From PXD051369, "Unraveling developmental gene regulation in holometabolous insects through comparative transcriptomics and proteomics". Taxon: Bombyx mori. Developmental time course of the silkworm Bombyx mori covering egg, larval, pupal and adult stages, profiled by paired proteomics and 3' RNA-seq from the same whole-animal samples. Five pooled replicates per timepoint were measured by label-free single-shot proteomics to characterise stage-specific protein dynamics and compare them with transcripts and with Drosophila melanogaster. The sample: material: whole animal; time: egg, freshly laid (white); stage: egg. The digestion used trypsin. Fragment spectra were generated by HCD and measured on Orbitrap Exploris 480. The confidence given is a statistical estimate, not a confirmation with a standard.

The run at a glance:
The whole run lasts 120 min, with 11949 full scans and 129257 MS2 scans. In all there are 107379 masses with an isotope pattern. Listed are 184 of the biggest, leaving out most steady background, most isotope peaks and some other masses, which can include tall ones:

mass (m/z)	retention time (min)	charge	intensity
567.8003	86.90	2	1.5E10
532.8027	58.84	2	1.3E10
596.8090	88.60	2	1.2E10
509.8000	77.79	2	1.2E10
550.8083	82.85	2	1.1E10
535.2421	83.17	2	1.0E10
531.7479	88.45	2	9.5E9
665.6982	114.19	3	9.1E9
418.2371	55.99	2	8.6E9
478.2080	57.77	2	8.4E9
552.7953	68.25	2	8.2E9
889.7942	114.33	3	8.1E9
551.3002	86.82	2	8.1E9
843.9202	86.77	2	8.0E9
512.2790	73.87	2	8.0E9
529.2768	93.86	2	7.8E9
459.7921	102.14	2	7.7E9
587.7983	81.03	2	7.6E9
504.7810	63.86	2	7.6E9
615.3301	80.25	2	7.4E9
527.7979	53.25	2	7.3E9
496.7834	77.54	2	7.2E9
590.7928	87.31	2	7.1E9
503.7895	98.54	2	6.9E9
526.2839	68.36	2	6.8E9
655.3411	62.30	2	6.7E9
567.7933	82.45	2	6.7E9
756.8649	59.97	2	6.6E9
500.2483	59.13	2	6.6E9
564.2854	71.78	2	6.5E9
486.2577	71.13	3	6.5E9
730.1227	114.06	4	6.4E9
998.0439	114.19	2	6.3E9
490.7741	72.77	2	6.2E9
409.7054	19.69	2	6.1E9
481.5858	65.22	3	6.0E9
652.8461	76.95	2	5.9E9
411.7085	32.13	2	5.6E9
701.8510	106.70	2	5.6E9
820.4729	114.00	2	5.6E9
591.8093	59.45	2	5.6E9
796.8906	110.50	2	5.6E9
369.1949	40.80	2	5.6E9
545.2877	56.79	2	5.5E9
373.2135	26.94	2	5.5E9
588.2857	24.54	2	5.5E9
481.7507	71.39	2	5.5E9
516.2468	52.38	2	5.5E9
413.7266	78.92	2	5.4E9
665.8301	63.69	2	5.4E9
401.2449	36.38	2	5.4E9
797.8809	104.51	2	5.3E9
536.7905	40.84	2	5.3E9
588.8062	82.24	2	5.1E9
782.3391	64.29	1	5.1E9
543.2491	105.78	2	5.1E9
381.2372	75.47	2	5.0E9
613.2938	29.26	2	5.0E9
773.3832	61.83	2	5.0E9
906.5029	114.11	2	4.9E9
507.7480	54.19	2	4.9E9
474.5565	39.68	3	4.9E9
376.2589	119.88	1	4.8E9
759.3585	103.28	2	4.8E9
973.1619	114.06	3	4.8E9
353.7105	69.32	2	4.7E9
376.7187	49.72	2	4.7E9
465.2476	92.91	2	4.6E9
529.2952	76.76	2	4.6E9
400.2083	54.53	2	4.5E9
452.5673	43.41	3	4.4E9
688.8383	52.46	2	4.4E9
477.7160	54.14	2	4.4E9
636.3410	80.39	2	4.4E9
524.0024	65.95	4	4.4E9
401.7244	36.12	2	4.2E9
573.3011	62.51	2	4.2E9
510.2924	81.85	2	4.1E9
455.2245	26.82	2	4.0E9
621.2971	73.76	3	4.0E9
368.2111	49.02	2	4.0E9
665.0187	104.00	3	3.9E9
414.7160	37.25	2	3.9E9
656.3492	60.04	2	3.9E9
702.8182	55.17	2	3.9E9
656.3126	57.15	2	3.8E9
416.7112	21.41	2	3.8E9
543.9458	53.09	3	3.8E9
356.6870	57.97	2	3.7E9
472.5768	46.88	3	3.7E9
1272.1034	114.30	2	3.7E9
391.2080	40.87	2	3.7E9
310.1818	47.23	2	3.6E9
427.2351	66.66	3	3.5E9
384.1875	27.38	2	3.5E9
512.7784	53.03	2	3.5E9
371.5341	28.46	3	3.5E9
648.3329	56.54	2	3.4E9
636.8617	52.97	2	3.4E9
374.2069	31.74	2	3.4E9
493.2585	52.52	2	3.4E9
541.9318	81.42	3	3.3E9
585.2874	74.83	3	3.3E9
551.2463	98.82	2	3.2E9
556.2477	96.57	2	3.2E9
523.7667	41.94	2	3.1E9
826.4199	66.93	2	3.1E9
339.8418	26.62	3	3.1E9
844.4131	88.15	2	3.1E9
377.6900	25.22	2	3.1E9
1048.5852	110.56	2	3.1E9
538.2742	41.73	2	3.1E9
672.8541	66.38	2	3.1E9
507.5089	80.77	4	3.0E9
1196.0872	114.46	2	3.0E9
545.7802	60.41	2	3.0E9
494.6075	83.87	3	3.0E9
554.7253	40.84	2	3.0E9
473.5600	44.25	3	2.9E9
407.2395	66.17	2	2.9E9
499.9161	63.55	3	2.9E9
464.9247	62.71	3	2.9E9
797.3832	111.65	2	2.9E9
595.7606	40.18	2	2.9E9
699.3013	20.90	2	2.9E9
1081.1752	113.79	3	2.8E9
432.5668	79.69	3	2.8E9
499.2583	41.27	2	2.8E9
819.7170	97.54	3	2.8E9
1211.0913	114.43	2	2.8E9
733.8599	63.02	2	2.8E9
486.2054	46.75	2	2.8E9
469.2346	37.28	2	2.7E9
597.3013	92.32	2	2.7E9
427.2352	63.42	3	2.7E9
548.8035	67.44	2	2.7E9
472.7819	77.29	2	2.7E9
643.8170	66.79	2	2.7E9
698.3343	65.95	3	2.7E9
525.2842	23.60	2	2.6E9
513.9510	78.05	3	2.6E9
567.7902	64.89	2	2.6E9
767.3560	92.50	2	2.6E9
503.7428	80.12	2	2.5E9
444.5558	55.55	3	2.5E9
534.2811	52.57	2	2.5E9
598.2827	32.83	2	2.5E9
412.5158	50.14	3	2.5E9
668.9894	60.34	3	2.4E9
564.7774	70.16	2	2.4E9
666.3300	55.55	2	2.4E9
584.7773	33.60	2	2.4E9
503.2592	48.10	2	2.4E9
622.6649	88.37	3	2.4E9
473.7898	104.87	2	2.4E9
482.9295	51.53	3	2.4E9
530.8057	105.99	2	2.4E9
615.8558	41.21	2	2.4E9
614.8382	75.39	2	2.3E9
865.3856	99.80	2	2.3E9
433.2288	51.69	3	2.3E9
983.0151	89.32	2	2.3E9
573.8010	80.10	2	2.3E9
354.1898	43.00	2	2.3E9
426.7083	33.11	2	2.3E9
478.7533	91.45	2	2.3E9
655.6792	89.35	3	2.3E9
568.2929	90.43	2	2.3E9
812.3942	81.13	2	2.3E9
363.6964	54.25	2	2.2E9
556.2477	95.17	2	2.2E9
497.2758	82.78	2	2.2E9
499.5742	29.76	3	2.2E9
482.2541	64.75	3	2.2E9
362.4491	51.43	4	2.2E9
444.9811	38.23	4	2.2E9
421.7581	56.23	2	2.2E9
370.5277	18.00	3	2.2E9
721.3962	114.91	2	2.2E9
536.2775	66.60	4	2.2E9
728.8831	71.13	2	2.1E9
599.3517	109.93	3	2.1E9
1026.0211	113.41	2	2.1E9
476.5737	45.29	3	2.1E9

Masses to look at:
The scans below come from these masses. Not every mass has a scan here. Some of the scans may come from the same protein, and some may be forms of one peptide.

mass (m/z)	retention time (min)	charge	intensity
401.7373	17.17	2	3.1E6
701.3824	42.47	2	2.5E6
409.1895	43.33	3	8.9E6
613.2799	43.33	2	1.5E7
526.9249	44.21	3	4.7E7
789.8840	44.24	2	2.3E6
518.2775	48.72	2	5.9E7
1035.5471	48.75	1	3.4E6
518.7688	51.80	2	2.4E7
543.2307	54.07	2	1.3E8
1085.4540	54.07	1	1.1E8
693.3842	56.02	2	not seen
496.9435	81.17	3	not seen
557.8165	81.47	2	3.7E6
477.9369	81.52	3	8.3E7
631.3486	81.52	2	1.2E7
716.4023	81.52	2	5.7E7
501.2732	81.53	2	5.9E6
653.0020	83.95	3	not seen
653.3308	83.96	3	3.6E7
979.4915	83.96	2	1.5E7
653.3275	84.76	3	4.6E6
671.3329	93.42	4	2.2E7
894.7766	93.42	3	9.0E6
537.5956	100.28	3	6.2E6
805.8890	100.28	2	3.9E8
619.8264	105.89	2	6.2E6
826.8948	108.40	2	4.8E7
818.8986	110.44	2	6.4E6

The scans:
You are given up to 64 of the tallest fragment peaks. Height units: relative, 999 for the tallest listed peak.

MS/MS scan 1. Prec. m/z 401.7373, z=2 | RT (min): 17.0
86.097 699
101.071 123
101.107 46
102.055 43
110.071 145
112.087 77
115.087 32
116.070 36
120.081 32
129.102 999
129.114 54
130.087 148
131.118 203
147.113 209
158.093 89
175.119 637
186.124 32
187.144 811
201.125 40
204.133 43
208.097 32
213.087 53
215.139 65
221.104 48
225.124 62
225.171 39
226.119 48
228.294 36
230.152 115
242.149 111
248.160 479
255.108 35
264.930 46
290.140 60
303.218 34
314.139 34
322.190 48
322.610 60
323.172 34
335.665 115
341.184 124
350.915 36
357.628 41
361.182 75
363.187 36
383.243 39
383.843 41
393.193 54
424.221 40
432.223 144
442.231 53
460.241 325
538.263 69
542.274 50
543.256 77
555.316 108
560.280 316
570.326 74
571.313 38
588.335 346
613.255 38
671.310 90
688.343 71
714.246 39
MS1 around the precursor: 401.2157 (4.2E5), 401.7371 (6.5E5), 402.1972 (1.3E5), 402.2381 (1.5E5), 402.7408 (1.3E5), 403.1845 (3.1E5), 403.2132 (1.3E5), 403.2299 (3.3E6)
Fragment assignments: 86.097: L/I immonium; 101.107: K immonium; 129.102: y1-H2O; 130.087: y1-NH3; 147.113: y1; 187.144: a2; 213.087: internal-PD; 215.139: b2; 230.152: y2-H2O; 248.160: y2; 341.184: internal-KPD; 363.187: y3; 442.231: y4-H2O; 460.241: y4; 555.316: b5; 570.326: y5-H2O; 571.313: y5-NH3; 588.335: y5
Putative peptide: TIKPDTK - very high
From: thioredoxin-dependent peroxiredoxin (692638, A0A8R2G729)

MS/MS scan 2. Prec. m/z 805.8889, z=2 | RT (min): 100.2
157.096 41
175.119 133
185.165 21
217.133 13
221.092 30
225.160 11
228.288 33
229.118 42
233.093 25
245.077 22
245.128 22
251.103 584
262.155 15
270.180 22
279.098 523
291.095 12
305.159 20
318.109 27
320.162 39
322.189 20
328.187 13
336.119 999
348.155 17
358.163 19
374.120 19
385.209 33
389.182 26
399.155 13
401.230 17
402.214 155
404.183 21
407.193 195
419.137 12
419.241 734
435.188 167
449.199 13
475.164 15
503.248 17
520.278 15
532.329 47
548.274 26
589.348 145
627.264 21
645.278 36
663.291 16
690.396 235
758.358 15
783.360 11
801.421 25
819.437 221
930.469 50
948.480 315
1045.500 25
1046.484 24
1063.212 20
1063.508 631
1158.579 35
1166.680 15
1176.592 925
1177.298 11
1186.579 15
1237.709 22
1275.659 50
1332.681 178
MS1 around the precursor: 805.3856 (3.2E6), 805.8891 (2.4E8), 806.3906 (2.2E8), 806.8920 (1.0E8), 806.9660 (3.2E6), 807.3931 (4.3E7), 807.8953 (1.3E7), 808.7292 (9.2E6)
Fragment assignments: 157.096: internal-GV; 175.119: y1; 217.133: internal-PF-CO; 221.092: internal-YG; 229.118: internal-LD; 245.077: internal-DE; 245.128: internal-PF; 251.103: a2; 270.180: internal-GVL; 279.098: b2; 305.159: y2-NH3; 318.109: b3-H2O; 320.162: internal-YGV; 322.189: y2; 328.187: internal-VLD; 336.119: b3; 358.163: internal-LDE; 374.120: internal-DEE; 385.209: internal-GVLD; 401.230: y3-H2O; 402.214: y3-NH3; 407.193: a4; 419.241: y3; 435.188: b4; 520.278: a5; 532.329: y4; 548.274: b5; 589.348: y5; 690.396: y6; 801.421: y7-H2O; 819.437: y7; 930.469: y8-H2O; 948.480: y8; 1045.500: y9-H2O; 1046.484: y9-NH3; 1063.508: y9; 1158.579: y10-H2O; 1176.592: y10; 1275.659: y11; 1332.681: y12
Putative peptide: DYGVLDEETGIPFR - very high
From: thioredoxin-dependent peroxiredoxin (692638, A0A8R2G729)

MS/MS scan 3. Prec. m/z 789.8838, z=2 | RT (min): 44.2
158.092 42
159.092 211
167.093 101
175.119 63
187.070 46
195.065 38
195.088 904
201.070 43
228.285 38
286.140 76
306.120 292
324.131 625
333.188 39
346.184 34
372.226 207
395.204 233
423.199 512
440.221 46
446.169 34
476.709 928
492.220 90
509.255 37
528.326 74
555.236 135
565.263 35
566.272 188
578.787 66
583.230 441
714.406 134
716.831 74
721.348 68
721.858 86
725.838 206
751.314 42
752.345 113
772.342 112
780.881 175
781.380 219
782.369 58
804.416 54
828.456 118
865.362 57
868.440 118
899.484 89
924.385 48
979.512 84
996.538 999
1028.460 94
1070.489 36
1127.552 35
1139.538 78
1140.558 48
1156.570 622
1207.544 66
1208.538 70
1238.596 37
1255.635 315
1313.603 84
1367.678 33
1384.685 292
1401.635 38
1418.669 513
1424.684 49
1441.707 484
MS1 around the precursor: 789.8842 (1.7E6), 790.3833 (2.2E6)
Fragment assignments: 159.092: W immonium; 167.093: a2; 187.070: internal-GE; 195.088: b2; 286.140: internal-GEV; 306.120: b3-H2O; 324.131: b3; 372.226: y4; 395.204: a4; 423.199: b4; 446.169: internal-GEVC[+57.0215]; 528.326: y5; 555.236: a5; 578.787: y10 2+; 583.230: b5; 714.406: y6; 716.831: b13 2+; 721.348: y13 2+; 751.314: b7; 780.881: parent-H2O 2+; 781.380: parent-H2O 2+ isotope; 828.456: y7; 865.362: b8; 899.484: y8; 979.512: y9-NH3; 996.538: y9; 1139.538: y10-NH3; 1156.570: y10; 1207.544: b10; 1208.538: b10 isotope; 1255.635: y11; 1384.685: y12; 1424.684: y13-NH3; 1441.707: y13
Putative peptide: HGEVC[+57.0215]PANWRPGAK - very high
From: thioredoxin-dependent peroxiredoxin (692638, A0A8R2G729)

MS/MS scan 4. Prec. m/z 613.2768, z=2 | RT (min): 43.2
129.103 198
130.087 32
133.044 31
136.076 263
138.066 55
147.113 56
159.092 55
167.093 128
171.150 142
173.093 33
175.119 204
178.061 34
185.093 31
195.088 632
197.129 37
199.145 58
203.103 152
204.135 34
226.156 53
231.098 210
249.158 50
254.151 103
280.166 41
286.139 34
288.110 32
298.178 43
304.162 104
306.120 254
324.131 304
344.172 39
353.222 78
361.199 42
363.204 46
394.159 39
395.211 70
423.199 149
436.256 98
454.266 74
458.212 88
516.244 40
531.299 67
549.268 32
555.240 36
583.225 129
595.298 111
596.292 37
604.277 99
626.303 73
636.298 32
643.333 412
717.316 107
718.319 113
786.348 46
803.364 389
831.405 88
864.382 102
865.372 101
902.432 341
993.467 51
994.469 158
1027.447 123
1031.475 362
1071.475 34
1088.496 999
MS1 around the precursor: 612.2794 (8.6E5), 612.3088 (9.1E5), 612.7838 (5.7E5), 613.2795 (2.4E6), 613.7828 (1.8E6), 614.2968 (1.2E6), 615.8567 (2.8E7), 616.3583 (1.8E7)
Relative to scan 3, this peptide measures about 353.21 Da lighter. Shared peaks include that scan's b2, b3, b4, b5 and b8. Shifted by that mass: scan 3's y6 to 361.199 (y2 here), y9 to 643.333 (y5 here), y10 to 803.364 (y6 here), y11 to 902.432 (y7 here), y12 to 1031.475 (y8 here).
Fragment assignments: 133.044: C(cam) immonium; 159.092: W immonium; 167.093: a2; 175.119: y1; 195.088: b2; 286.139: internal-GEV; 306.120: b3-H2O; 324.131: b3; 344.172: y2-NH3; 361.199: y2; 423.199: b4; 458.212: y3-NH3; 516.244: y8 2+; 583.225: b5; 604.277: parent-H2O 2+; 626.303: y5-NH3; 643.333: y5; 803.364: y6; 865.372: b8; 902.432: y7; 1031.475: y8; 1071.475: y9-NH3; 1088.496: y9
Putative peptide: HGEVC[+57.0215]PANWR - high
From: thioredoxin-dependent peroxiredoxin (692638, A0A8R2G729)

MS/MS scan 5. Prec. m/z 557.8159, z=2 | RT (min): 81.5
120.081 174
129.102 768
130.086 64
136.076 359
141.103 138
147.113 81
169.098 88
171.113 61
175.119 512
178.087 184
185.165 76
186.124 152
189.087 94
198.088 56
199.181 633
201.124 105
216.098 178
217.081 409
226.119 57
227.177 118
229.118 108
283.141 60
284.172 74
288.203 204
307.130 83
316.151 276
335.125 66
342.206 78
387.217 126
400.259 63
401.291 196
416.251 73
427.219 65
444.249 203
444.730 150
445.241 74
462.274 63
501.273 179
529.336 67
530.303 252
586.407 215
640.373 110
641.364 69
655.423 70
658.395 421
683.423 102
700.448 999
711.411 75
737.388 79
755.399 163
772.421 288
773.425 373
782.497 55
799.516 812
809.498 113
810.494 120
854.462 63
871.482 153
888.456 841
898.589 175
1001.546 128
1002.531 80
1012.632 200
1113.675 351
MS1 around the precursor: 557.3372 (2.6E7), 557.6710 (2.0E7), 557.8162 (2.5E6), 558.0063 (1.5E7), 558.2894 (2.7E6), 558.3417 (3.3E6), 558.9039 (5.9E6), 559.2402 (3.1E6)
Fragment assignments: 175.119: y1; 199.181: a2; 227.177: b2; 288.203: y2; 342.206: b3; 387.217: y6 2+; 444.730: y7 2+; 501.273: y8 2+; 530.303: y4; 641.364: y5-NH3; 658.395: y5; 773.425: y6; 888.456: y7; 1001.546: y8
Putative peptide: IIDDKQNLR - very high
From: thioredoxin-dependent peroxiredoxin (692638, A0A8R2G729)

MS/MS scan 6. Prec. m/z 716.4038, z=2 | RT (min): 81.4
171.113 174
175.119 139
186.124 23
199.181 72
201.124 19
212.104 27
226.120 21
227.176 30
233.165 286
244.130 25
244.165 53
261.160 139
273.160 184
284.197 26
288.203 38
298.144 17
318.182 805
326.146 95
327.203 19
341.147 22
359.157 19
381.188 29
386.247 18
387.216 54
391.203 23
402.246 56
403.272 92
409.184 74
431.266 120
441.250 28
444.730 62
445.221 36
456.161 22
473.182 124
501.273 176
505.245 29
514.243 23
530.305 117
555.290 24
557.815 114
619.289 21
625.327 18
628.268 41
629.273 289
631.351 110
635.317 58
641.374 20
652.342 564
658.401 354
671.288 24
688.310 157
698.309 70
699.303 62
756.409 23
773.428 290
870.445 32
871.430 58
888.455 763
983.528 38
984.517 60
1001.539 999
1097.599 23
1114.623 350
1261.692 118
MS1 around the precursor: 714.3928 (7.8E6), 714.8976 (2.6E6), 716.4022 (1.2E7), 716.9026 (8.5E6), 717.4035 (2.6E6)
Compared with scan 5, the neutral mass is about 317.18 Da heavier. Recurring here: that scan's y4, y5, y6, y6 2+, y7, y7 2+, y8 and y8 2+.
Fragment assignments: 171.113: b2; 175.119: y1; 199.181: internal-II-CO; 227.176: internal-II; 233.165: internal-LF-CO; 244.130: internal-DK; 261.160: internal-LF; 288.203: y2; 318.182: b3; 359.157: internal-DDK; 387.216: y6 2+; 402.246: y3; 403.272: a4; 431.266: b4; 444.730: y7 2+; 501.273: y8 2+; 530.305: y4; 557.815: y9 2+; 631.351: y10 2+; 658.401: y5; 773.428: y6; 870.445: y7-H2O; 871.430: y7-NH3; 888.455: y7; 983.528: y8-H2O; 984.517: y8-NH3; 1001.539: y8; 1097.599: y9-NH3; 1114.623: y9; 1261.692: y10
Putative peptide: GLFIIDDKQNLR - very high
From: thioredoxin-dependent peroxiredoxin (692638, A0A8R2G729)

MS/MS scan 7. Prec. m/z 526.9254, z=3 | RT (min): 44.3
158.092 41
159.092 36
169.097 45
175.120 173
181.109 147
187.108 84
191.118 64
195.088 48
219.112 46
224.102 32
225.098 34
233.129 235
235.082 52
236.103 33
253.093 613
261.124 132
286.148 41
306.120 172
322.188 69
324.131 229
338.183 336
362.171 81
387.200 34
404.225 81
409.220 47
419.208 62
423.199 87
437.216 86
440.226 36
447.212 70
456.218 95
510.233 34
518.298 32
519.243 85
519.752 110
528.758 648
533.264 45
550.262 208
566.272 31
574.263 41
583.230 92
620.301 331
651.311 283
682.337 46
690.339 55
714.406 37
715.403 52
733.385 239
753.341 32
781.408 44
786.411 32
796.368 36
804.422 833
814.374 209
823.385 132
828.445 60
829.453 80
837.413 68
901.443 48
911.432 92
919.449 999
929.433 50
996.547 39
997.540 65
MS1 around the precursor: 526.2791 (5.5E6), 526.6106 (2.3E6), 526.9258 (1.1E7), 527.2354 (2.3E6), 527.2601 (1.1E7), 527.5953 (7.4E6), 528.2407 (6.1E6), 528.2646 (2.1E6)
The same neutral mass as scan 3, in a different charge state and at about the same time. Shared peaks include that scan's b2, b3, b4, b5, y6, y7 and y9.
Fragment assignments: 159.092: W immonium; 195.088: b2; 306.120: b3-H2O; 324.131: b3; 423.199: b4; 583.230: b5; 714.406: y6; 828.445: y7; 996.547: y9
Putative peptide: HGEVC[+57.0215]PANWRPGAK - high
From: thioredoxin-dependent peroxiredoxin (692638, A0A8R2G729)

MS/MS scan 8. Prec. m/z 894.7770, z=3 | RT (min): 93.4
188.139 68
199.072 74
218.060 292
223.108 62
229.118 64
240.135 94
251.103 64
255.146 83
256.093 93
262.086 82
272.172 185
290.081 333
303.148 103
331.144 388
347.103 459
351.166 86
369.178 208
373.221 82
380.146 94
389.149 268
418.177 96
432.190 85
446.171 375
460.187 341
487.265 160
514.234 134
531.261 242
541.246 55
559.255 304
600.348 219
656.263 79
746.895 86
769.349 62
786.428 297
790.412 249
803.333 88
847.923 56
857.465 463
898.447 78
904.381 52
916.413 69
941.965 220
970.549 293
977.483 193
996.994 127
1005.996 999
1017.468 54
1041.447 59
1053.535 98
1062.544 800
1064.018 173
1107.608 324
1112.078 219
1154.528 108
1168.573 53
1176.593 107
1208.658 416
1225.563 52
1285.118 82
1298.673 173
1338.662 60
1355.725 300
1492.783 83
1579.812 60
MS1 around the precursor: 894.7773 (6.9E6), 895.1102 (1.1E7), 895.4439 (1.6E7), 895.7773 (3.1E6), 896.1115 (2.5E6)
Fragment assignments: 218.060: internal-GC[+57.0215]; 229.118: internal-EV; 255.146: y2-NH3; 262.086: internal-C[+57.0215]E-CO; 272.172: y2; 290.081: internal-C[+57.0215]E; 303.148: a3; 331.144: b3; 347.103: internal-GC[+57.0215]E; 373.221: y3; 389.149: internal-C[+57.0215]EV; 432.190: a4; 446.171: internal-GC[+57.0215]EV; 460.187: b4; 487.265: y4; 531.261: a5; 541.246: b5-H2O; 559.255: b5; 600.348: y5; 746.895: y12 2+; 786.428: y6; 790.412: y13 2+; 847.923: y14 2+; 857.465: y7; 898.447: y15 2+; 941.965: y16 2+; 970.549: y8; 977.483: y17 2+; 996.994: y18-H2O 2+; 1005.996: y18 2+; 1053.535: y19-H2O 2+; 1062.544: y19 2+; 1107.608: y9; 1112.078: y20 2+; 1176.593: y21 2+; 1208.658: y10; 1285.118: y23 2+; 1355.725: y11; 1492.783: y12; 1579.812: y13
Putative peptide: IGC[+57.0215]EVLGASTDSHFTHLAWINTPR - very high
From: thioredoxin-dependent peroxiredoxin (692638, A0A8R2G729)

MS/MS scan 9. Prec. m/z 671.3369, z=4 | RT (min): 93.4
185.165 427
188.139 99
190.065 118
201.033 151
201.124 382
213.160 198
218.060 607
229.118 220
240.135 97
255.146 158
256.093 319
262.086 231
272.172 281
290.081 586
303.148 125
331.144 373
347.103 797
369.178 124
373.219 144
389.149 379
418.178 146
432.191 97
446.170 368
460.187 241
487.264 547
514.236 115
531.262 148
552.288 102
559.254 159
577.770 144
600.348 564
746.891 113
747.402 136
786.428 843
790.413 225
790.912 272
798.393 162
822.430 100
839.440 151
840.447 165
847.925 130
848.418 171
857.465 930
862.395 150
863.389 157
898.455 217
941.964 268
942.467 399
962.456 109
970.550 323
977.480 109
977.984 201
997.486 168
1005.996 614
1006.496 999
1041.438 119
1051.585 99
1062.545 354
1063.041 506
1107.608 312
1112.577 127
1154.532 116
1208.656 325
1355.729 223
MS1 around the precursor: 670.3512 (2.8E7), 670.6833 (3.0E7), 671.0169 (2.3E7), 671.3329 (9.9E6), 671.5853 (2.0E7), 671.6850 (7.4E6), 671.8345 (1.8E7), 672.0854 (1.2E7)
Same neutral mass as scan 8, in a different charge state and at about the same time. Recurring here: that scan's y12 2+, y13 2+, y14 2+, y15 2+, y16 2+, y17 2+, y18 2+ and y19 2+.
Fragment assignments: 185.165: internal-VL-CO; 190.065: internal-GC[+57.0215]-CO; 201.124: internal-EV-CO; 213.160: internal-VL; 218.060: internal-GC[+57.0215]; 229.118: internal-EV; 255.146: y2-NH3; 262.086: internal-C[+57.0215]E-CO; 272.172: y2; 290.081: internal-C[+57.0215]E; 303.148: a3; 331.144: b3; 347.103: internal-GC[+57.0215]E; 373.219: y3; 389.149: internal-C[+57.0215]EV; 432.191: a4; 446.170: internal-GC[+57.0215]EV; 460.187: b4; 487.264: y4; 531.262: a5; 559.254: b5; 600.348: y5; 746.891: y12 2+; 786.428: y6; 790.413: y13 2+; 790.912: y13 2+ isotope; 847.925: y14 2+; 857.465: y7; 898.455: y15 2+; 941.964: y16 2+; 942.467: y16 2+ isotope; 970.550: y8; 977.480: y17 2+; 977.984: y17 2+ isotope; 997.486: y18-NH3 2+; 1005.996: y18 2+; 1006.496: y18 2+ isotope; 1062.545: y19 2+; 1063.041: y19 2+ isotope; 1107.608: y9; 1208.656: y10; 1355.729: y11
Putative peptide: IGC[+57.0215]EVLGASTDSHFTHLAWINTPR - high
From: thioredoxin-dependent peroxiredoxin (692638, A0A8R2G729)

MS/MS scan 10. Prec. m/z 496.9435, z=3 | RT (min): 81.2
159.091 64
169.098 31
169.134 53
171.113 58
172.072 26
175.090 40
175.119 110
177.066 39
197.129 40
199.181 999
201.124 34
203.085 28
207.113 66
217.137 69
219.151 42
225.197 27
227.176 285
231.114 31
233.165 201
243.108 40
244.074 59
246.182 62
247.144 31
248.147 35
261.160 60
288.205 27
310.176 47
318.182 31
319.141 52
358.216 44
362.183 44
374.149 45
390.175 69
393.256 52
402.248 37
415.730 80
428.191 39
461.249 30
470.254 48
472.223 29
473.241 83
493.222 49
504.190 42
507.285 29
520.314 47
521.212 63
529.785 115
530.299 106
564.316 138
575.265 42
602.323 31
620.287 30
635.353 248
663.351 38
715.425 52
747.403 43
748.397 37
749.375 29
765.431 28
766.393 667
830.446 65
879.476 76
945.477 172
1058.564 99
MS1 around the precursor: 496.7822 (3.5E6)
Relative to scan 6, this peptide measures about 57.02 Da heavier. Shared peaks include scan 6's b2, b3, y1, y2, y3 and y4. Shifted by that mass, divided by the ion's charge: that scan's y5 to 715.425, y6 to 830.446, y6 2+ to 415.730, y7 to 945.477, y7 2+ to 473.241.
Fragment assignments: 171.113: b2; 175.119: y1; 288.205: y2; 318.182: b3; 358.216: y5 2+; 402.248: y3; 415.730: y6 2+; 473.241: y7 2+; 529.785: y8 2+; 530.299: y4; 715.425: y5; 830.446: y6; 945.477: y7; 1058.564: y8
Putative peptide: GLFIIDDK[+57.0215]QNLR - high
From: thioredoxin-dependent peroxiredoxin (692638, A0A8R2G729)

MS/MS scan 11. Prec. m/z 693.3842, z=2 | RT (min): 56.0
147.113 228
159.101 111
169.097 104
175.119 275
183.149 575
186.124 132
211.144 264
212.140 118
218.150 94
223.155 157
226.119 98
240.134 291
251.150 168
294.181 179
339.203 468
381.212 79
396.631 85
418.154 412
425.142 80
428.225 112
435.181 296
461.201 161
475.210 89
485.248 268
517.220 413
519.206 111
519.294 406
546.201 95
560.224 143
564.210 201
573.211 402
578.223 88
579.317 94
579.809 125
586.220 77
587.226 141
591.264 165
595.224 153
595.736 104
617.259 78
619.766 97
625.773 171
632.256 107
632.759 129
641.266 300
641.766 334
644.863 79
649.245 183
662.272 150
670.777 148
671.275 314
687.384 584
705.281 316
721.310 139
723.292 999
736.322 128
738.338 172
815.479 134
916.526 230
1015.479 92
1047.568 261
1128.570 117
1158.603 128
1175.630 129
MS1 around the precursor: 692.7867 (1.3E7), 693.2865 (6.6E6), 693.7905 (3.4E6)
Fragment assignments: 147.113: y1; 183.149: a2; 211.144: b2; 294.181: y2; 339.203: b3; 519.294: y4; 579.317: y10-H2O 2+; 579.809: y10-NH3 2+; 644.863: y11 2+; 687.384: y6; 815.479: y7; 916.526: y8; 1047.568: y9; 1158.603: y10-NH3; 1175.630: y10
Putative peptide: PLQMTKPAPQFK - very high
From: thioredoxin-dependent peroxiredoxin (692638, A0A8R2G729)

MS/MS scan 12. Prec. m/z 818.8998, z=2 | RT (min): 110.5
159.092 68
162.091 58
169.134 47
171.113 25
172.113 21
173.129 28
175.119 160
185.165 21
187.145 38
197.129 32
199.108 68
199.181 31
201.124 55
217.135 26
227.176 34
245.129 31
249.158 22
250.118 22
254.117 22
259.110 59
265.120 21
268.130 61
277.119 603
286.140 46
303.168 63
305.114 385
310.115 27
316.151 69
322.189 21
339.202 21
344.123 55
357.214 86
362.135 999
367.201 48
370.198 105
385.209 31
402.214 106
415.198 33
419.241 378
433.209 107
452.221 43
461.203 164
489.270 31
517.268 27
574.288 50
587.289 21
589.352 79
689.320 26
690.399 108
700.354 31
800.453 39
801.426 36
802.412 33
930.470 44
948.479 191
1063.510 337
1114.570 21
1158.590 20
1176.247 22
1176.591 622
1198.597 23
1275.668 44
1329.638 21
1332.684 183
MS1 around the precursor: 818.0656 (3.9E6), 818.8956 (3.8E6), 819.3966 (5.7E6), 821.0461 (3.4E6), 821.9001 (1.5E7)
Compared with scan 2, this peptide measures about 26.02 Da heavier. Shared peaks include scan 2's y3, y5, y6, y8, y9, y10, y11 and y12. Moved by the same mass: scan 2's b2 to 305.114, b3 to 362.135, b4 to 461.203, b5 to 574.288.
Fragment assignments: 171.113: internal-GI; 175.119: y1; 217.135: internal-PF-CO; 245.129: internal-PF; 277.119: a2; 305.114: b2; 322.189: y2; 344.123: b3-H2O; 362.135: b3; 385.209: internal-GVLD; 402.214: y3-NH3; 419.241: y3; 433.209: a4; 461.203: b4; 574.288: b5; 589.352: y5; 689.320: b6; 690.399: y6; 801.426: y7-H2O; 802.412: y7-NH3; 930.470: y8-H2O; 948.479: y8; 1063.510: y9; 1158.590: y10-H2O; 1176.591: y10; 1275.668: y11; 1332.684: y12
Putative peptide: [+26.0157]-DYGVLDEETGIPFR - high
From: thioredoxin-dependent peroxiredoxin (692638, A0A8R2G729)

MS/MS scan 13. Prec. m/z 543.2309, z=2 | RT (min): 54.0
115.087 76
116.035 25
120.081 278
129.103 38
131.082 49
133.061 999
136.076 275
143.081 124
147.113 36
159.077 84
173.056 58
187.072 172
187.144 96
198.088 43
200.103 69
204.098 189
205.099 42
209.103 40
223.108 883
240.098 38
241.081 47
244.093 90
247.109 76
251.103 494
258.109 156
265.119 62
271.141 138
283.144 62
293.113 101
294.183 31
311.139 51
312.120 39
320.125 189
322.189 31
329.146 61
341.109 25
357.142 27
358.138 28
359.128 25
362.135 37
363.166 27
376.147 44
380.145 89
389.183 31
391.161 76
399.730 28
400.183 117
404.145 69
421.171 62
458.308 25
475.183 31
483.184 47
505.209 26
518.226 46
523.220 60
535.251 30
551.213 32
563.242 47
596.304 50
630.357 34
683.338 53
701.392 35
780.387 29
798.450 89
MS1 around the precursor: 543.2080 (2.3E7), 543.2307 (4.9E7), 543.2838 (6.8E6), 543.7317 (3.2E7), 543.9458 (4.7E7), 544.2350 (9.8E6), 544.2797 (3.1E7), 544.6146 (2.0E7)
Fragment assignments: 115.087: a2; 116.035: y1-NH3; 120.081: F immonium; 133.061: y1; 136.076: Y immonium; 143.081: b2; 187.072: y2-NH3; 204.098: y2; 244.093: internal-GDA; 271.141: b3; 320.125: internal-FGD; 329.146: internal-AQE; 358.138: y4-H2O; 376.147: y4; 391.161: internal-FGDA; 400.183: b4; 421.171: internal-QEY; 483.184: internal-YFGD; 505.209: y5-H2O; 523.220: y5; 535.251: a5; 563.242: b5
Putative peptide: AAQEYFGDAN - very high
From: thioredoxin-dependent peroxiredoxin (692638, A0A8R2G729)
Probable second peptide in the scan: SAEPAGDGLLR, charge 2, m/z 543.28; its peaks: 159.077: b2; 458.308: y4; 630.357: y6; 701.392: y7; 798.450: y8

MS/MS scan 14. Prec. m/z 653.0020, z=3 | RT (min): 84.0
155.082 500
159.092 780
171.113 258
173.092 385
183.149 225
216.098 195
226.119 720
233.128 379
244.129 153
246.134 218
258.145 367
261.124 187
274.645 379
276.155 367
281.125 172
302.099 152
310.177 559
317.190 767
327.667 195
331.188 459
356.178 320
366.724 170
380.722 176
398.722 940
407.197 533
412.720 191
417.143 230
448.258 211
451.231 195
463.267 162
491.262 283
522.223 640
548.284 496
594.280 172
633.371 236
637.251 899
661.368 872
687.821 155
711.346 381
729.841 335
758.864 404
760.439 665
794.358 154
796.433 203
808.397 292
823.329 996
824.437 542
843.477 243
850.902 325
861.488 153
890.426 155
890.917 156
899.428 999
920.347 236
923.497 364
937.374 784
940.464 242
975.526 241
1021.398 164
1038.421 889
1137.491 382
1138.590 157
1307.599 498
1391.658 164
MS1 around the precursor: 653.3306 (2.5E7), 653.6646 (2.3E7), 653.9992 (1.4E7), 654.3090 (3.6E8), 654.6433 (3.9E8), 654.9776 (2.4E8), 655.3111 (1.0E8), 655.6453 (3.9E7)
Fragment assignments: 155.082: b2-H2O; 173.092: b2; 226.119: b3-H2O; 244.129: b3; 310.177: y2; 407.197: y3-H2O; 808.397: y7-NH3; 940.464: y8
Putative peptide: ATAVVNGEFKDISLSDYK - low
From: thioredoxin-dependent peroxiredoxin (692638, A0A8R2G729), if the peptide is right

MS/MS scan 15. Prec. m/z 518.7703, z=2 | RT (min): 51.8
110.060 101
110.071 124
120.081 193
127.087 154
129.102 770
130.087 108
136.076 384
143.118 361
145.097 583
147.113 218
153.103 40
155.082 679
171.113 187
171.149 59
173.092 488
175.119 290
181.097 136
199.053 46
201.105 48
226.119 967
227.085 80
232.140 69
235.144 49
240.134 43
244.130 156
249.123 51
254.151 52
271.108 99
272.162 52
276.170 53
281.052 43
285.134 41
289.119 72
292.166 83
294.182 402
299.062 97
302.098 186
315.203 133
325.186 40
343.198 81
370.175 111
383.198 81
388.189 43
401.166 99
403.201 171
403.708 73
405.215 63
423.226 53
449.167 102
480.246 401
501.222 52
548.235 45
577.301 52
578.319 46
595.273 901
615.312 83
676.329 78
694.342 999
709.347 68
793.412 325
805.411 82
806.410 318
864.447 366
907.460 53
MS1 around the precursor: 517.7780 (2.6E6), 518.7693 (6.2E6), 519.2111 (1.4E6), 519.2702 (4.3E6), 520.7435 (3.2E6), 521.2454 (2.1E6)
Fragment assignments: 120.081: F immonium; 129.102: y1-H2O; 130.087: y1-NH3; 143.118: internal-AV-CO; 145.097: a2; 147.113: y1; 155.082: b2-H2O; 171.113: internal-AV; 173.092: b2; 226.119: b3-H2O; 244.130: b3; 254.151: internal-TAV-H2O; 272.162: internal-TAV; 276.170: y2-H2O; 294.182: y2; 302.098: internal-N[+0.9840]GE; 315.203: a4; 325.186: b4-H2O; 343.198: b4; 401.166: internal-VN[+0.9840]GE; 405.215: y3-H2O; 423.226: y3; 449.167: internal-N[+0.9840]GEF; 480.246: y4; 595.273: y5; 676.329: y6-H2O; 694.342: y6; 793.412: y7; 864.447: y8
Putative peptide: ATAVVN[+0.9840]GEFK - very high
From: thioredoxin-dependent peroxiredoxin (692638, A0A8R2G729)

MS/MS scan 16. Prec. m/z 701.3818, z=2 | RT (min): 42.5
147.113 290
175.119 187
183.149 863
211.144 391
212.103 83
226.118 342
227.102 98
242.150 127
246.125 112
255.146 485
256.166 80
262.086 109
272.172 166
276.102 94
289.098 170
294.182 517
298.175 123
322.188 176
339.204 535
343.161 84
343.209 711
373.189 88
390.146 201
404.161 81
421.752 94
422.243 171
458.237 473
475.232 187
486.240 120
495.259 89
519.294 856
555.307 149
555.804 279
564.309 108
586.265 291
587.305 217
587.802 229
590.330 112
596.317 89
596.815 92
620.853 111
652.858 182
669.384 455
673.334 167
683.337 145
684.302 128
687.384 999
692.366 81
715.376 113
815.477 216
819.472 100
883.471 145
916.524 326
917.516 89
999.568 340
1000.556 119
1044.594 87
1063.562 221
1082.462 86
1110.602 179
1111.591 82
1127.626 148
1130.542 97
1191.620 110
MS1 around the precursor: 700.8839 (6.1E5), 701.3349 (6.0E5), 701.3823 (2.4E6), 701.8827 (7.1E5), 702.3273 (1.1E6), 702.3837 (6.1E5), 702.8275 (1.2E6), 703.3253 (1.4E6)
Against scan 11, this peptide measures about 16.00 Da heavier. The peaks in common include scan 11's b2, b3, y1, y2, y4, y6, y7 and y8. Moved by the same mass, divided by the ion's charge: scan 11's y9 to 1063.562, y10 to 1191.620, y11 2+ to 652.858.
Fragment assignments: 147.113: y1; 183.149: a2; 211.144: b2; 226.118: internal-PQ; 242.150: internal-LQ; 276.102: internal-QM[+15.9949]; 294.182: y2; 339.204: b3; 373.189: internal-PQF; 422.243: y3; 486.240: b4; 519.294: y4; 587.305: y10-H2O 2+; 587.802: y10-NH3 2+; 590.330: y5; 596.317: y10 2+; 596.815: y10 2+ isotope; 620.853: y11-CH4SO 2+; 652.858: y11 2+; 669.384: parent-CH4SO 2+; 687.384: y6; 715.376: b6; 815.477: y7; 819.472: b8-CH4SO; 883.471: b8; 916.524: y8; 999.568: y9-CH4SO; 1063.562: y9; 1127.626: y10-CH4SO; 1191.620: y10
Putative peptide: PLQM[+15.9949]TKPAPQFK - very high
From: thioredoxin-dependent peroxiredoxin (692638, A0A8R2G729)

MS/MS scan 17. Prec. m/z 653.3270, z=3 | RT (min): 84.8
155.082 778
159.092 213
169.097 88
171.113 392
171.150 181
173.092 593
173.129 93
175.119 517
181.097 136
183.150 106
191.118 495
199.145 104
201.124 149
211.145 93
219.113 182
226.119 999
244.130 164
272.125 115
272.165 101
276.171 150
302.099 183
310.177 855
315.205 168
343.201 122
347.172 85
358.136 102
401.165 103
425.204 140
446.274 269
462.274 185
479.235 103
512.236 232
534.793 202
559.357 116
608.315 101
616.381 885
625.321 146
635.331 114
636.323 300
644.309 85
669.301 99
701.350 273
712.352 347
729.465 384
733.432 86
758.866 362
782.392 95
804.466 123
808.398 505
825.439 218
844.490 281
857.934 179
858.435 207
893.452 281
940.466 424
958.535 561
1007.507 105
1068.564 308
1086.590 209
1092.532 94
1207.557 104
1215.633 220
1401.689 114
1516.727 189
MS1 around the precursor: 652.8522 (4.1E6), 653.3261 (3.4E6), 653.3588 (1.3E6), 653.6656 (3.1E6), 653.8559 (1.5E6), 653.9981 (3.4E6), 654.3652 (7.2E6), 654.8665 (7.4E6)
Compared with scan 15, the neutral mass is about 921.43 Da heavier. Recurring here: scan 15's b2, b3 and b4. Moved by the same mass: that scan's y1 to 1068.564 (y9 here), y2 to 1215.633 (y10 here), y4 to 1401.689 (y12 here), y5 to 1516.727 (y13 here).
Fragment assignments: 155.082: b2-H2O; 171.113: internal-AV; 171.150: internal-VV-CO; 173.092: b2; 173.129: internal-IS-CO; 199.145: internal-VV; 201.124: internal-IS; 226.119: b3-H2O; 244.130: b3; 272.125: internal-VN[+0.9840]G; 276.171: internal-FK; 302.099: internal-N[+0.9840]GE; 310.177: y2; 315.205: a4; 343.201: b4; 401.165: internal-VN[+0.9840]GE; 425.204: y3; 512.236: y4; 608.315: y10 2+; 625.321: y5; 701.350: y12 2+; 712.352: y6; 758.866: y13 2+; 808.398: y14 2+; 825.439: y7; 857.934: y15 2+; 858.435: y15 2+ isotope; 893.452: y16 2+; 940.466: y8; 1068.564: y9; 1215.633: y10; 1401.689: y12; 1516.727: y13
Putative peptide: ATAVVN[+0.9840]GEFKDISLSDYK - very high
From: thioredoxin-dependent peroxiredoxin (692638, A0A8R2G729)

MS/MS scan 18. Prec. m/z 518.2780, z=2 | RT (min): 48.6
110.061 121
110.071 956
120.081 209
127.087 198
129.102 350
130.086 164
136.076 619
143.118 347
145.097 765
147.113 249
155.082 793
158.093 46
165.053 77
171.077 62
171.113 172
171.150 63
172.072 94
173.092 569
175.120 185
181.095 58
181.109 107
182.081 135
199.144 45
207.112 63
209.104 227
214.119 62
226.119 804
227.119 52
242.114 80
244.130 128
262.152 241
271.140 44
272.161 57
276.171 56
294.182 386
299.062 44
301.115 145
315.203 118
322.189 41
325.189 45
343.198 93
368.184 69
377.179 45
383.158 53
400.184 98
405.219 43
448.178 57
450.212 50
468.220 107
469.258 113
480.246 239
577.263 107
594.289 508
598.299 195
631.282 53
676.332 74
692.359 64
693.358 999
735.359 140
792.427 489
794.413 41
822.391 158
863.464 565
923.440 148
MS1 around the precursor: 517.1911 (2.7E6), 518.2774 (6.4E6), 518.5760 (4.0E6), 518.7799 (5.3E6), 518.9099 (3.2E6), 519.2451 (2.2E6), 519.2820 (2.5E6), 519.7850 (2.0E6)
Relative to scan 15, this peptide measures about 0.98 Da lighter. Shared peaks include scan 15's b2, b3, b4, y1, y2 and y4. Moved by the same mass: scan 15's y5 to 594.289, y6 to 693.358, y7 to 792.427, y8 to 863.464.
Fragment assignments: 120.081: F immonium; 129.102: y1-H2O; 130.086: y1-NH3; 143.118: internal-AV-CO; 145.097: a2; 147.113: y1; 155.082: b2-H2O; 171.113: internal-AV; 171.150: internal-VV-CO; 172.072: internal-NG; 173.092: b2; 199.144: internal-VV; 214.119: internal-VN; 226.119: b3-H2O; 244.130: b3; 271.140: internal-VNG; 272.161: internal-TAV; 276.171: y2-H2O; 294.182: y2; 301.115: internal-NGE; 315.203: a4; 325.189: b4-H2O; 343.198: b4; 400.184: internal-VNGE; 480.246: y4; 577.263: y5-NH3; 594.289: y5; 676.332: y6-NH3; 693.358: y6; 792.427: y7; 863.464: y8
Putative peptide: ATAVVNGEFK - very high
From: thioredoxin-dependent peroxiredoxin (692638, A0A8R2G729)
Probable second peptide in the scan: HATSAYTSHEFFR, charge 3, m/z 518.58; its peaks: 175.120: y1; 209.104: b2; 322.189: y2; 468.220: b5; 469.258: y3; 598.299: y4; 631.282: b6; 735.359: y5; 822.391: y6; 923.440: y7

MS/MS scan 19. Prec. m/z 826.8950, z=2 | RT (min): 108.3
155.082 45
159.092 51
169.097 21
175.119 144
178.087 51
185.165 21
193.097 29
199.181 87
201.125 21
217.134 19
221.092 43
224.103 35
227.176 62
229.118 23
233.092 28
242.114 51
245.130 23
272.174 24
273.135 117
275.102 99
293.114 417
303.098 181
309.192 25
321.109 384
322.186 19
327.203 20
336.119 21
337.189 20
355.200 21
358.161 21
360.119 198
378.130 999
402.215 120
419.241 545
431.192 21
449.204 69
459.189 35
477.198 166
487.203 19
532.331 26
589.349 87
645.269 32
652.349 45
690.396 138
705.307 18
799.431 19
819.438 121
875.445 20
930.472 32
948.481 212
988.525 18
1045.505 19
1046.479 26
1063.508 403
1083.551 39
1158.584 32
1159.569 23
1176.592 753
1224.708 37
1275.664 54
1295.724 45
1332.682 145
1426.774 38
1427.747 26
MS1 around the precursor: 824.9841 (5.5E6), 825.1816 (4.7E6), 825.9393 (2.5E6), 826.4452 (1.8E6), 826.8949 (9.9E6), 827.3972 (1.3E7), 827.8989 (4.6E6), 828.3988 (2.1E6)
Compared with scan 2, this peptide measures about 42.01 Da heavier. Shared peaks include scan 2's y5, y6, y7, y8, y9, y10, y11 and y12. Shifted by that mass: that scan's b2 to 321.109, b3 to 378.130, b4 to 477.198.
Fragment assignments: 175.119: y1; 193.097: internal-YG-CO; 201.125: internal-LD-CO; 217.134: internal-PF-CO; 221.092: internal-YG; 229.118: internal-LD; 245.130: internal-PF; 293.114: a2; 303.098: b2-H2O; 321.109: b2; 322.186: y2; 358.161: internal-LDE; 360.119: b3-H2O; 378.130: b3; 402.215: y3-NH3; 419.241: y3; 449.204: a4; 459.189: b4-H2O; 477.198: b4; 487.203: internal-LDEE; 589.349: y5; 690.396: y6; 705.307: b6; 819.438: y7; 930.472: y8-H2O; 948.481: y8; 1045.505: y9-H2O; 1046.479: y9-NH3; 1063.508: y9; 1158.584: y10-H2O; 1159.569: y10-NH3; 1176.592: y10; 1275.664: y11; 1332.682: y12
Putative peptide: [+42.0106]-DYGVLDEETGIPFR - moderate
From: thioredoxin-dependent peroxiredoxin (692638, A0A8R2G729), if the peptide is right

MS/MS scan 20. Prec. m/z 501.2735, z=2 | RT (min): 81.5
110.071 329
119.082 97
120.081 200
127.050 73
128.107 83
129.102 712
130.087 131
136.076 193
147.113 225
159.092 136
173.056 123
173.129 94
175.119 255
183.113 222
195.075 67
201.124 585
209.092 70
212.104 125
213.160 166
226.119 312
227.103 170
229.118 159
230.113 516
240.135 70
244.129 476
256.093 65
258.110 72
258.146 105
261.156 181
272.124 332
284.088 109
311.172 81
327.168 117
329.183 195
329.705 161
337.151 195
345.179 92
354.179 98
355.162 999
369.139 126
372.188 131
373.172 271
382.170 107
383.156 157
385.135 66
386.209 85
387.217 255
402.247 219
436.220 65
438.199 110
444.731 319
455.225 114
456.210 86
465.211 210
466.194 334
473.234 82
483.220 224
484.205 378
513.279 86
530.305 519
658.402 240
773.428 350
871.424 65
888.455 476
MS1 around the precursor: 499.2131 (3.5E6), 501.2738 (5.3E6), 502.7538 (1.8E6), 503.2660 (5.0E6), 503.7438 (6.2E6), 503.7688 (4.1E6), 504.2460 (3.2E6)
Relative to scan 5, the neutral mass is about 113.08 Da lighter. Shared peaks include that scan's y1, y4, y5, y6, y6 2+, y7 and y7 2+. Shifted by that mass: scan 5's b3 to 229.118 (b2 here).
Fragment assignments: 175.119: y1; 201.124: a2; 229.118: b2; 329.705: y5 2+; 372.188: internal-DKQ; 387.217: y6 2+; 402.247: y3; 436.220: y7-NH3 2+; 444.731: y7 2+; 513.279: y4-NH3; 530.305: y4; 658.402: y5; 773.428: y6; 871.424: y7-NH3; 888.455: y7
Putative peptide: IDDKQNLR - very high
From: thioredoxin-dependent peroxiredoxin (692638, A0A8R2G729)

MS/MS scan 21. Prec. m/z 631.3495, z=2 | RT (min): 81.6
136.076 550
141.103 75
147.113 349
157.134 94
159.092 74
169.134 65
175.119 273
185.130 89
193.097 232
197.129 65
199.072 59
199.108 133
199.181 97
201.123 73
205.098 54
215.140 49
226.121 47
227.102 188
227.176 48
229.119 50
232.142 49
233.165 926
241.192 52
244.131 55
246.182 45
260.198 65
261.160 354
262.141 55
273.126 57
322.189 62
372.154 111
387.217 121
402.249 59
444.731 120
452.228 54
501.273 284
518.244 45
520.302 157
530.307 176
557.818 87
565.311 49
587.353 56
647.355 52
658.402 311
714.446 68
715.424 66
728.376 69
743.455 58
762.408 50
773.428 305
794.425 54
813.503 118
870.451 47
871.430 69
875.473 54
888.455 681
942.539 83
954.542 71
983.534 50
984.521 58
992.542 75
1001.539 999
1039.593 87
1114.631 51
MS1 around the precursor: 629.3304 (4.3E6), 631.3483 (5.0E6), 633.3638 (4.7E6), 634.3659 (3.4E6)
Against scan 5, the neutral mass is about 147.07 Da heavier. Shared peaks include that scan's y4, y5, y6, y6 2+, y7, y7 2+, y8 and y8 2+.
Fragment assignments: 175.119: y1; 199.181: internal-II-CO; 201.123: internal-ID-CO; 227.176: internal-II; 229.119: internal-ID; 233.165: a2; 244.131: internal-DK; 261.160: b2; 387.217: y6 2+; 402.249: y3; 444.731: y7 2+; 501.273: y8 2+; 530.307: y4; 557.818: y9 2+; 658.402: y5; 773.428: y6; 870.451: y7-H2O; 871.430: y7-NH3; 888.455: y7; 983.534: y8-H2O; 984.521: y8-NH3; 1001.539: y8; 1114.631: y9
Putative peptide: FIIDDKQNLR - very high
From: thioredoxin-dependent peroxiredoxin (692638, A0A8R2G729)

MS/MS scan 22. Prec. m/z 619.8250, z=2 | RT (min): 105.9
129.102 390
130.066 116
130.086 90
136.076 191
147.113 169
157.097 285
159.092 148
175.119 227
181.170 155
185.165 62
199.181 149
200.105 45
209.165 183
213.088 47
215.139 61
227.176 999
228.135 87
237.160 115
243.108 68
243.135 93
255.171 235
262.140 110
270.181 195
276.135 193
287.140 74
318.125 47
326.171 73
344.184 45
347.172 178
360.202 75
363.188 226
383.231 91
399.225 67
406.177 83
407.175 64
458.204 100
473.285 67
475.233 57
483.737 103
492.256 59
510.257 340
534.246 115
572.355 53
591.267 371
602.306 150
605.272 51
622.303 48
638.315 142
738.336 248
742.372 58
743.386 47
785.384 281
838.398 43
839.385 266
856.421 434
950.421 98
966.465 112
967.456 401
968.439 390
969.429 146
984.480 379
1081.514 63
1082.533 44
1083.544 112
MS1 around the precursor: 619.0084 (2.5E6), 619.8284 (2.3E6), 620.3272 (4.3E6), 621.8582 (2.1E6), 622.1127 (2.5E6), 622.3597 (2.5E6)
Fragment assignments: 129.102: y1-H2O; 130.086: y1-NH3; 147.113: y1; 200.105: internal-QA; 227.176: a2; 228.135: internal-VQ; 237.160: b2-H2O; 255.171: b2; 262.140: y2; 276.135: internal-FQ; 347.172: internal-QAF; 363.188: y3; 383.231: b3; 475.233: internal-QAFQ; 483.737: y8-H2O 2+; 510.257: y4; 638.315: y5; 785.384: y6; 856.421: y7; 966.465: y8-H2O; 967.456: y8-NH3; 984.480: y8; 1083.544: y9
Putative peptide: [+42.0106]-LVQAFQFTDK - moderate
From: thioredoxin-dependent peroxiredoxin (692638, A0A8R2G729), if the peptide is right

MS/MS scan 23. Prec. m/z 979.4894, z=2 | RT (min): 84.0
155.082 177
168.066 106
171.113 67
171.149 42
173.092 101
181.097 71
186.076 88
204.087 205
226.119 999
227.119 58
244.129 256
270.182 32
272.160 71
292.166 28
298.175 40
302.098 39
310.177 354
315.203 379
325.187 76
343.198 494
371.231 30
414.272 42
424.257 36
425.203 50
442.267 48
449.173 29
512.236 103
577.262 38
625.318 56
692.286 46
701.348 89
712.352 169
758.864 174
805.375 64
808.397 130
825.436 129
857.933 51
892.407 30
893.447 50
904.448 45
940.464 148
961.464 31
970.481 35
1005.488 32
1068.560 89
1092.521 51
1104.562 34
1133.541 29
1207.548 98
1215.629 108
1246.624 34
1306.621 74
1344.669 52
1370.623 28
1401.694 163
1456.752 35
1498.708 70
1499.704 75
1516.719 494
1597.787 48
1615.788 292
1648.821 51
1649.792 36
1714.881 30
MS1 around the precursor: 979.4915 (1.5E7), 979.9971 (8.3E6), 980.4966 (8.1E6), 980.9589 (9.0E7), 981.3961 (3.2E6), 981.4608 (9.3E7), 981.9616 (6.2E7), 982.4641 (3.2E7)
Same neutral mass as scan 17, at another charge. The peaks in common include scan 17's y10, y12, y12 2+, y13, y13 2+, y14 2+, y15 2+ and y16 2+.
Fragment assignments: 155.082: b2-H2O; 171.113: internal-AV; 173.092: b2; 226.119: b3-H2O; 244.129: b3; 270.182: internal-AVV; 272.160: internal-TAV; 292.166: y2-H2O; 302.098: internal-N[+0.9840]GE; 310.177: y2; 315.203: a4; 325.187: b4-H2O; 343.198: b4; 371.231: internal-TAVV; 414.272: a5; 424.257: b5-H2O; 425.203: y3; 442.267: b5; 512.236: y4; 625.318: y5; 701.348: y12 2+; 712.352: y6; 758.864: y13 2+; 808.397: y14 2+; 825.436: y7; 857.933: y15 2+; 893.447: y16 2+; 940.464: y8; 970.481: parent-H2O 2+; 1068.560: y9; 1133.541: b11; 1215.629: y10; 1246.624: b12; 1344.669: y11; 1401.694: y12; 1498.708: y13-H2O; 1499.704: y13-NH3; 1516.719: y13; 1597.787: y14-H2O; 1615.788: y14; 1648.821: b16
Putative peptide: ATAVVN[+0.9840]GEFKDISLSDYK - very high
From: thioredoxin-dependent peroxiredoxin (692638, A0A8R2G729)

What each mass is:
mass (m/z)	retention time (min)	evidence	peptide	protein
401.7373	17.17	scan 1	TIKPDTK	thioredoxin-dependent peroxiredoxin (A0A8R2G729)
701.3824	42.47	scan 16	PLQM[+15.9949]TKPAPQFK	thioredoxin-dependent peroxiredoxin (A0A8R2G729)
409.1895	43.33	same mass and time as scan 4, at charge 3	HGEVC[+57.0215]PANWR	thioredoxin-dependent peroxiredoxin (A0A8R2G729)
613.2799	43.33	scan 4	HGEVC[+57.0215]PANWR	thioredoxin-dependent peroxiredoxin (A0A8R2G729)
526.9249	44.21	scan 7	HGEVC[+57.0215]PANWRPGAK	thioredoxin-dependent peroxiredoxin (A0A8R2G729)
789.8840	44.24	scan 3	HGEVC[+57.0215]PANWRPGAK	thioredoxin-dependent peroxiredoxin (A0A8R2G729)
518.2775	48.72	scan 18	ATAVVNGEFK	thioredoxin-dependent peroxiredoxin (A0A8R2G729)
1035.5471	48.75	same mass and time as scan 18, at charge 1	ATAVVNGEFK	thioredoxin-dependent peroxiredoxin (A0A8R2G729)
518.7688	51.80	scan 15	ATAVVN[+0.9840]GEFK	thioredoxin-dependent peroxiredoxin (A0A8R2G729)
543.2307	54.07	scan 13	AAQEYFGDAN	thioredoxin-dependent peroxiredoxin (A0A8R2G729)
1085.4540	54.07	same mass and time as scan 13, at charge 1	AAQEYFGDAN	thioredoxin-dependent peroxiredoxin (A0A8R2G729)
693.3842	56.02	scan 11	PLQMTKPAPQFK	thioredoxin-dependent peroxiredoxin (A0A8R2G729)
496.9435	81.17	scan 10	GLFIIDDK[+57.0215]QNLR	thioredoxin-dependent peroxiredoxin (A0A8R2G729)
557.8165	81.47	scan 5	IIDDKQNLR	thioredoxin-dependent peroxiredoxin (A0A8R2G729)
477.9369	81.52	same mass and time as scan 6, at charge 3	GLFIIDDKQNLR	thioredoxin-dependent peroxiredoxin (A0A8R2G729)
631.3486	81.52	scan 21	FIIDDKQNLR	thioredoxin-dependent peroxiredoxin (A0A8R2G729)
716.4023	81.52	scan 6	GLFIIDDKQNLR	thioredoxin-dependent peroxiredoxin (A0A8R2G729)
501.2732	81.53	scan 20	IDDKQNLR	thioredoxin-dependent peroxiredoxin (A0A8R2G729)
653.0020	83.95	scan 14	ATAVVNGEFKDISLSDYK (uncertain)	thioredoxin-dependent peroxiredoxin (A0A8R2G729), if the peptide is right
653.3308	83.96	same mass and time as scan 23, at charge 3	ATAVVN[+0.9840]GEFKDISLSDYK	thioredoxin-dependent peroxiredoxin (A0A8R2G729)
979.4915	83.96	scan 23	ATAVVN[+0.9840]GEFKDISLSDYK	thioredoxin-dependent peroxiredoxin (A0A8R2G729)
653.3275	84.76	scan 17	ATAVVN[+0.9840]GEFKDISLSDYK	thioredoxin-dependent peroxiredoxin (A0A8R2G729)
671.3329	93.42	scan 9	IGC[+57.0215]EVLGASTDSHFTHLAWINTPR	thioredoxin-dependent peroxiredoxin (A0A8R2G729)
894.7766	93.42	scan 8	IGC[+57.0215]EVLGASTDSHFTHLAWINTPR	thioredoxin-dependent peroxiredoxin (A0A8R2G729)
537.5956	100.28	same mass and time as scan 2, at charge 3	DYGVLDEETGIPFR	thioredoxin-dependent peroxiredoxin (A0A8R2G729)
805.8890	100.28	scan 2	DYGVLDEETGIPFR	thioredoxin-dependent peroxiredoxin (A0A8R2G729)
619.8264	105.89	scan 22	[+42.0106]-LVQAFQFTDK (uncertain)	thioredoxin-dependent peroxiredoxin (A0A8R2G729), if the peptide is right
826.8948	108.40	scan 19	[+42.0106]-DYGVLDEETGIPFR (uncertain)	thioredoxin-dependent peroxiredoxin (A0A8R2G729), if the peptide is right
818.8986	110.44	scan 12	[+26.0157]-DYGVLDEETGIPFR	thioredoxin-dependent peroxiredoxin (A0A8R2G729)

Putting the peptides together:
- Scans 1, 2, 3, 4, 5, 6, 7, 8, 9, 10, 11, 12, 13, 15, 16, 17, 18, 20, 21 and 23: 13 peptides of thioredoxin-dependent peroxiredoxin (692638, A0A8R2G729). These scans cover residues 54-83, 117-140, 163-188 and 217-247 of its 247 residues. Scans 14, 19 and 22 may belong here too.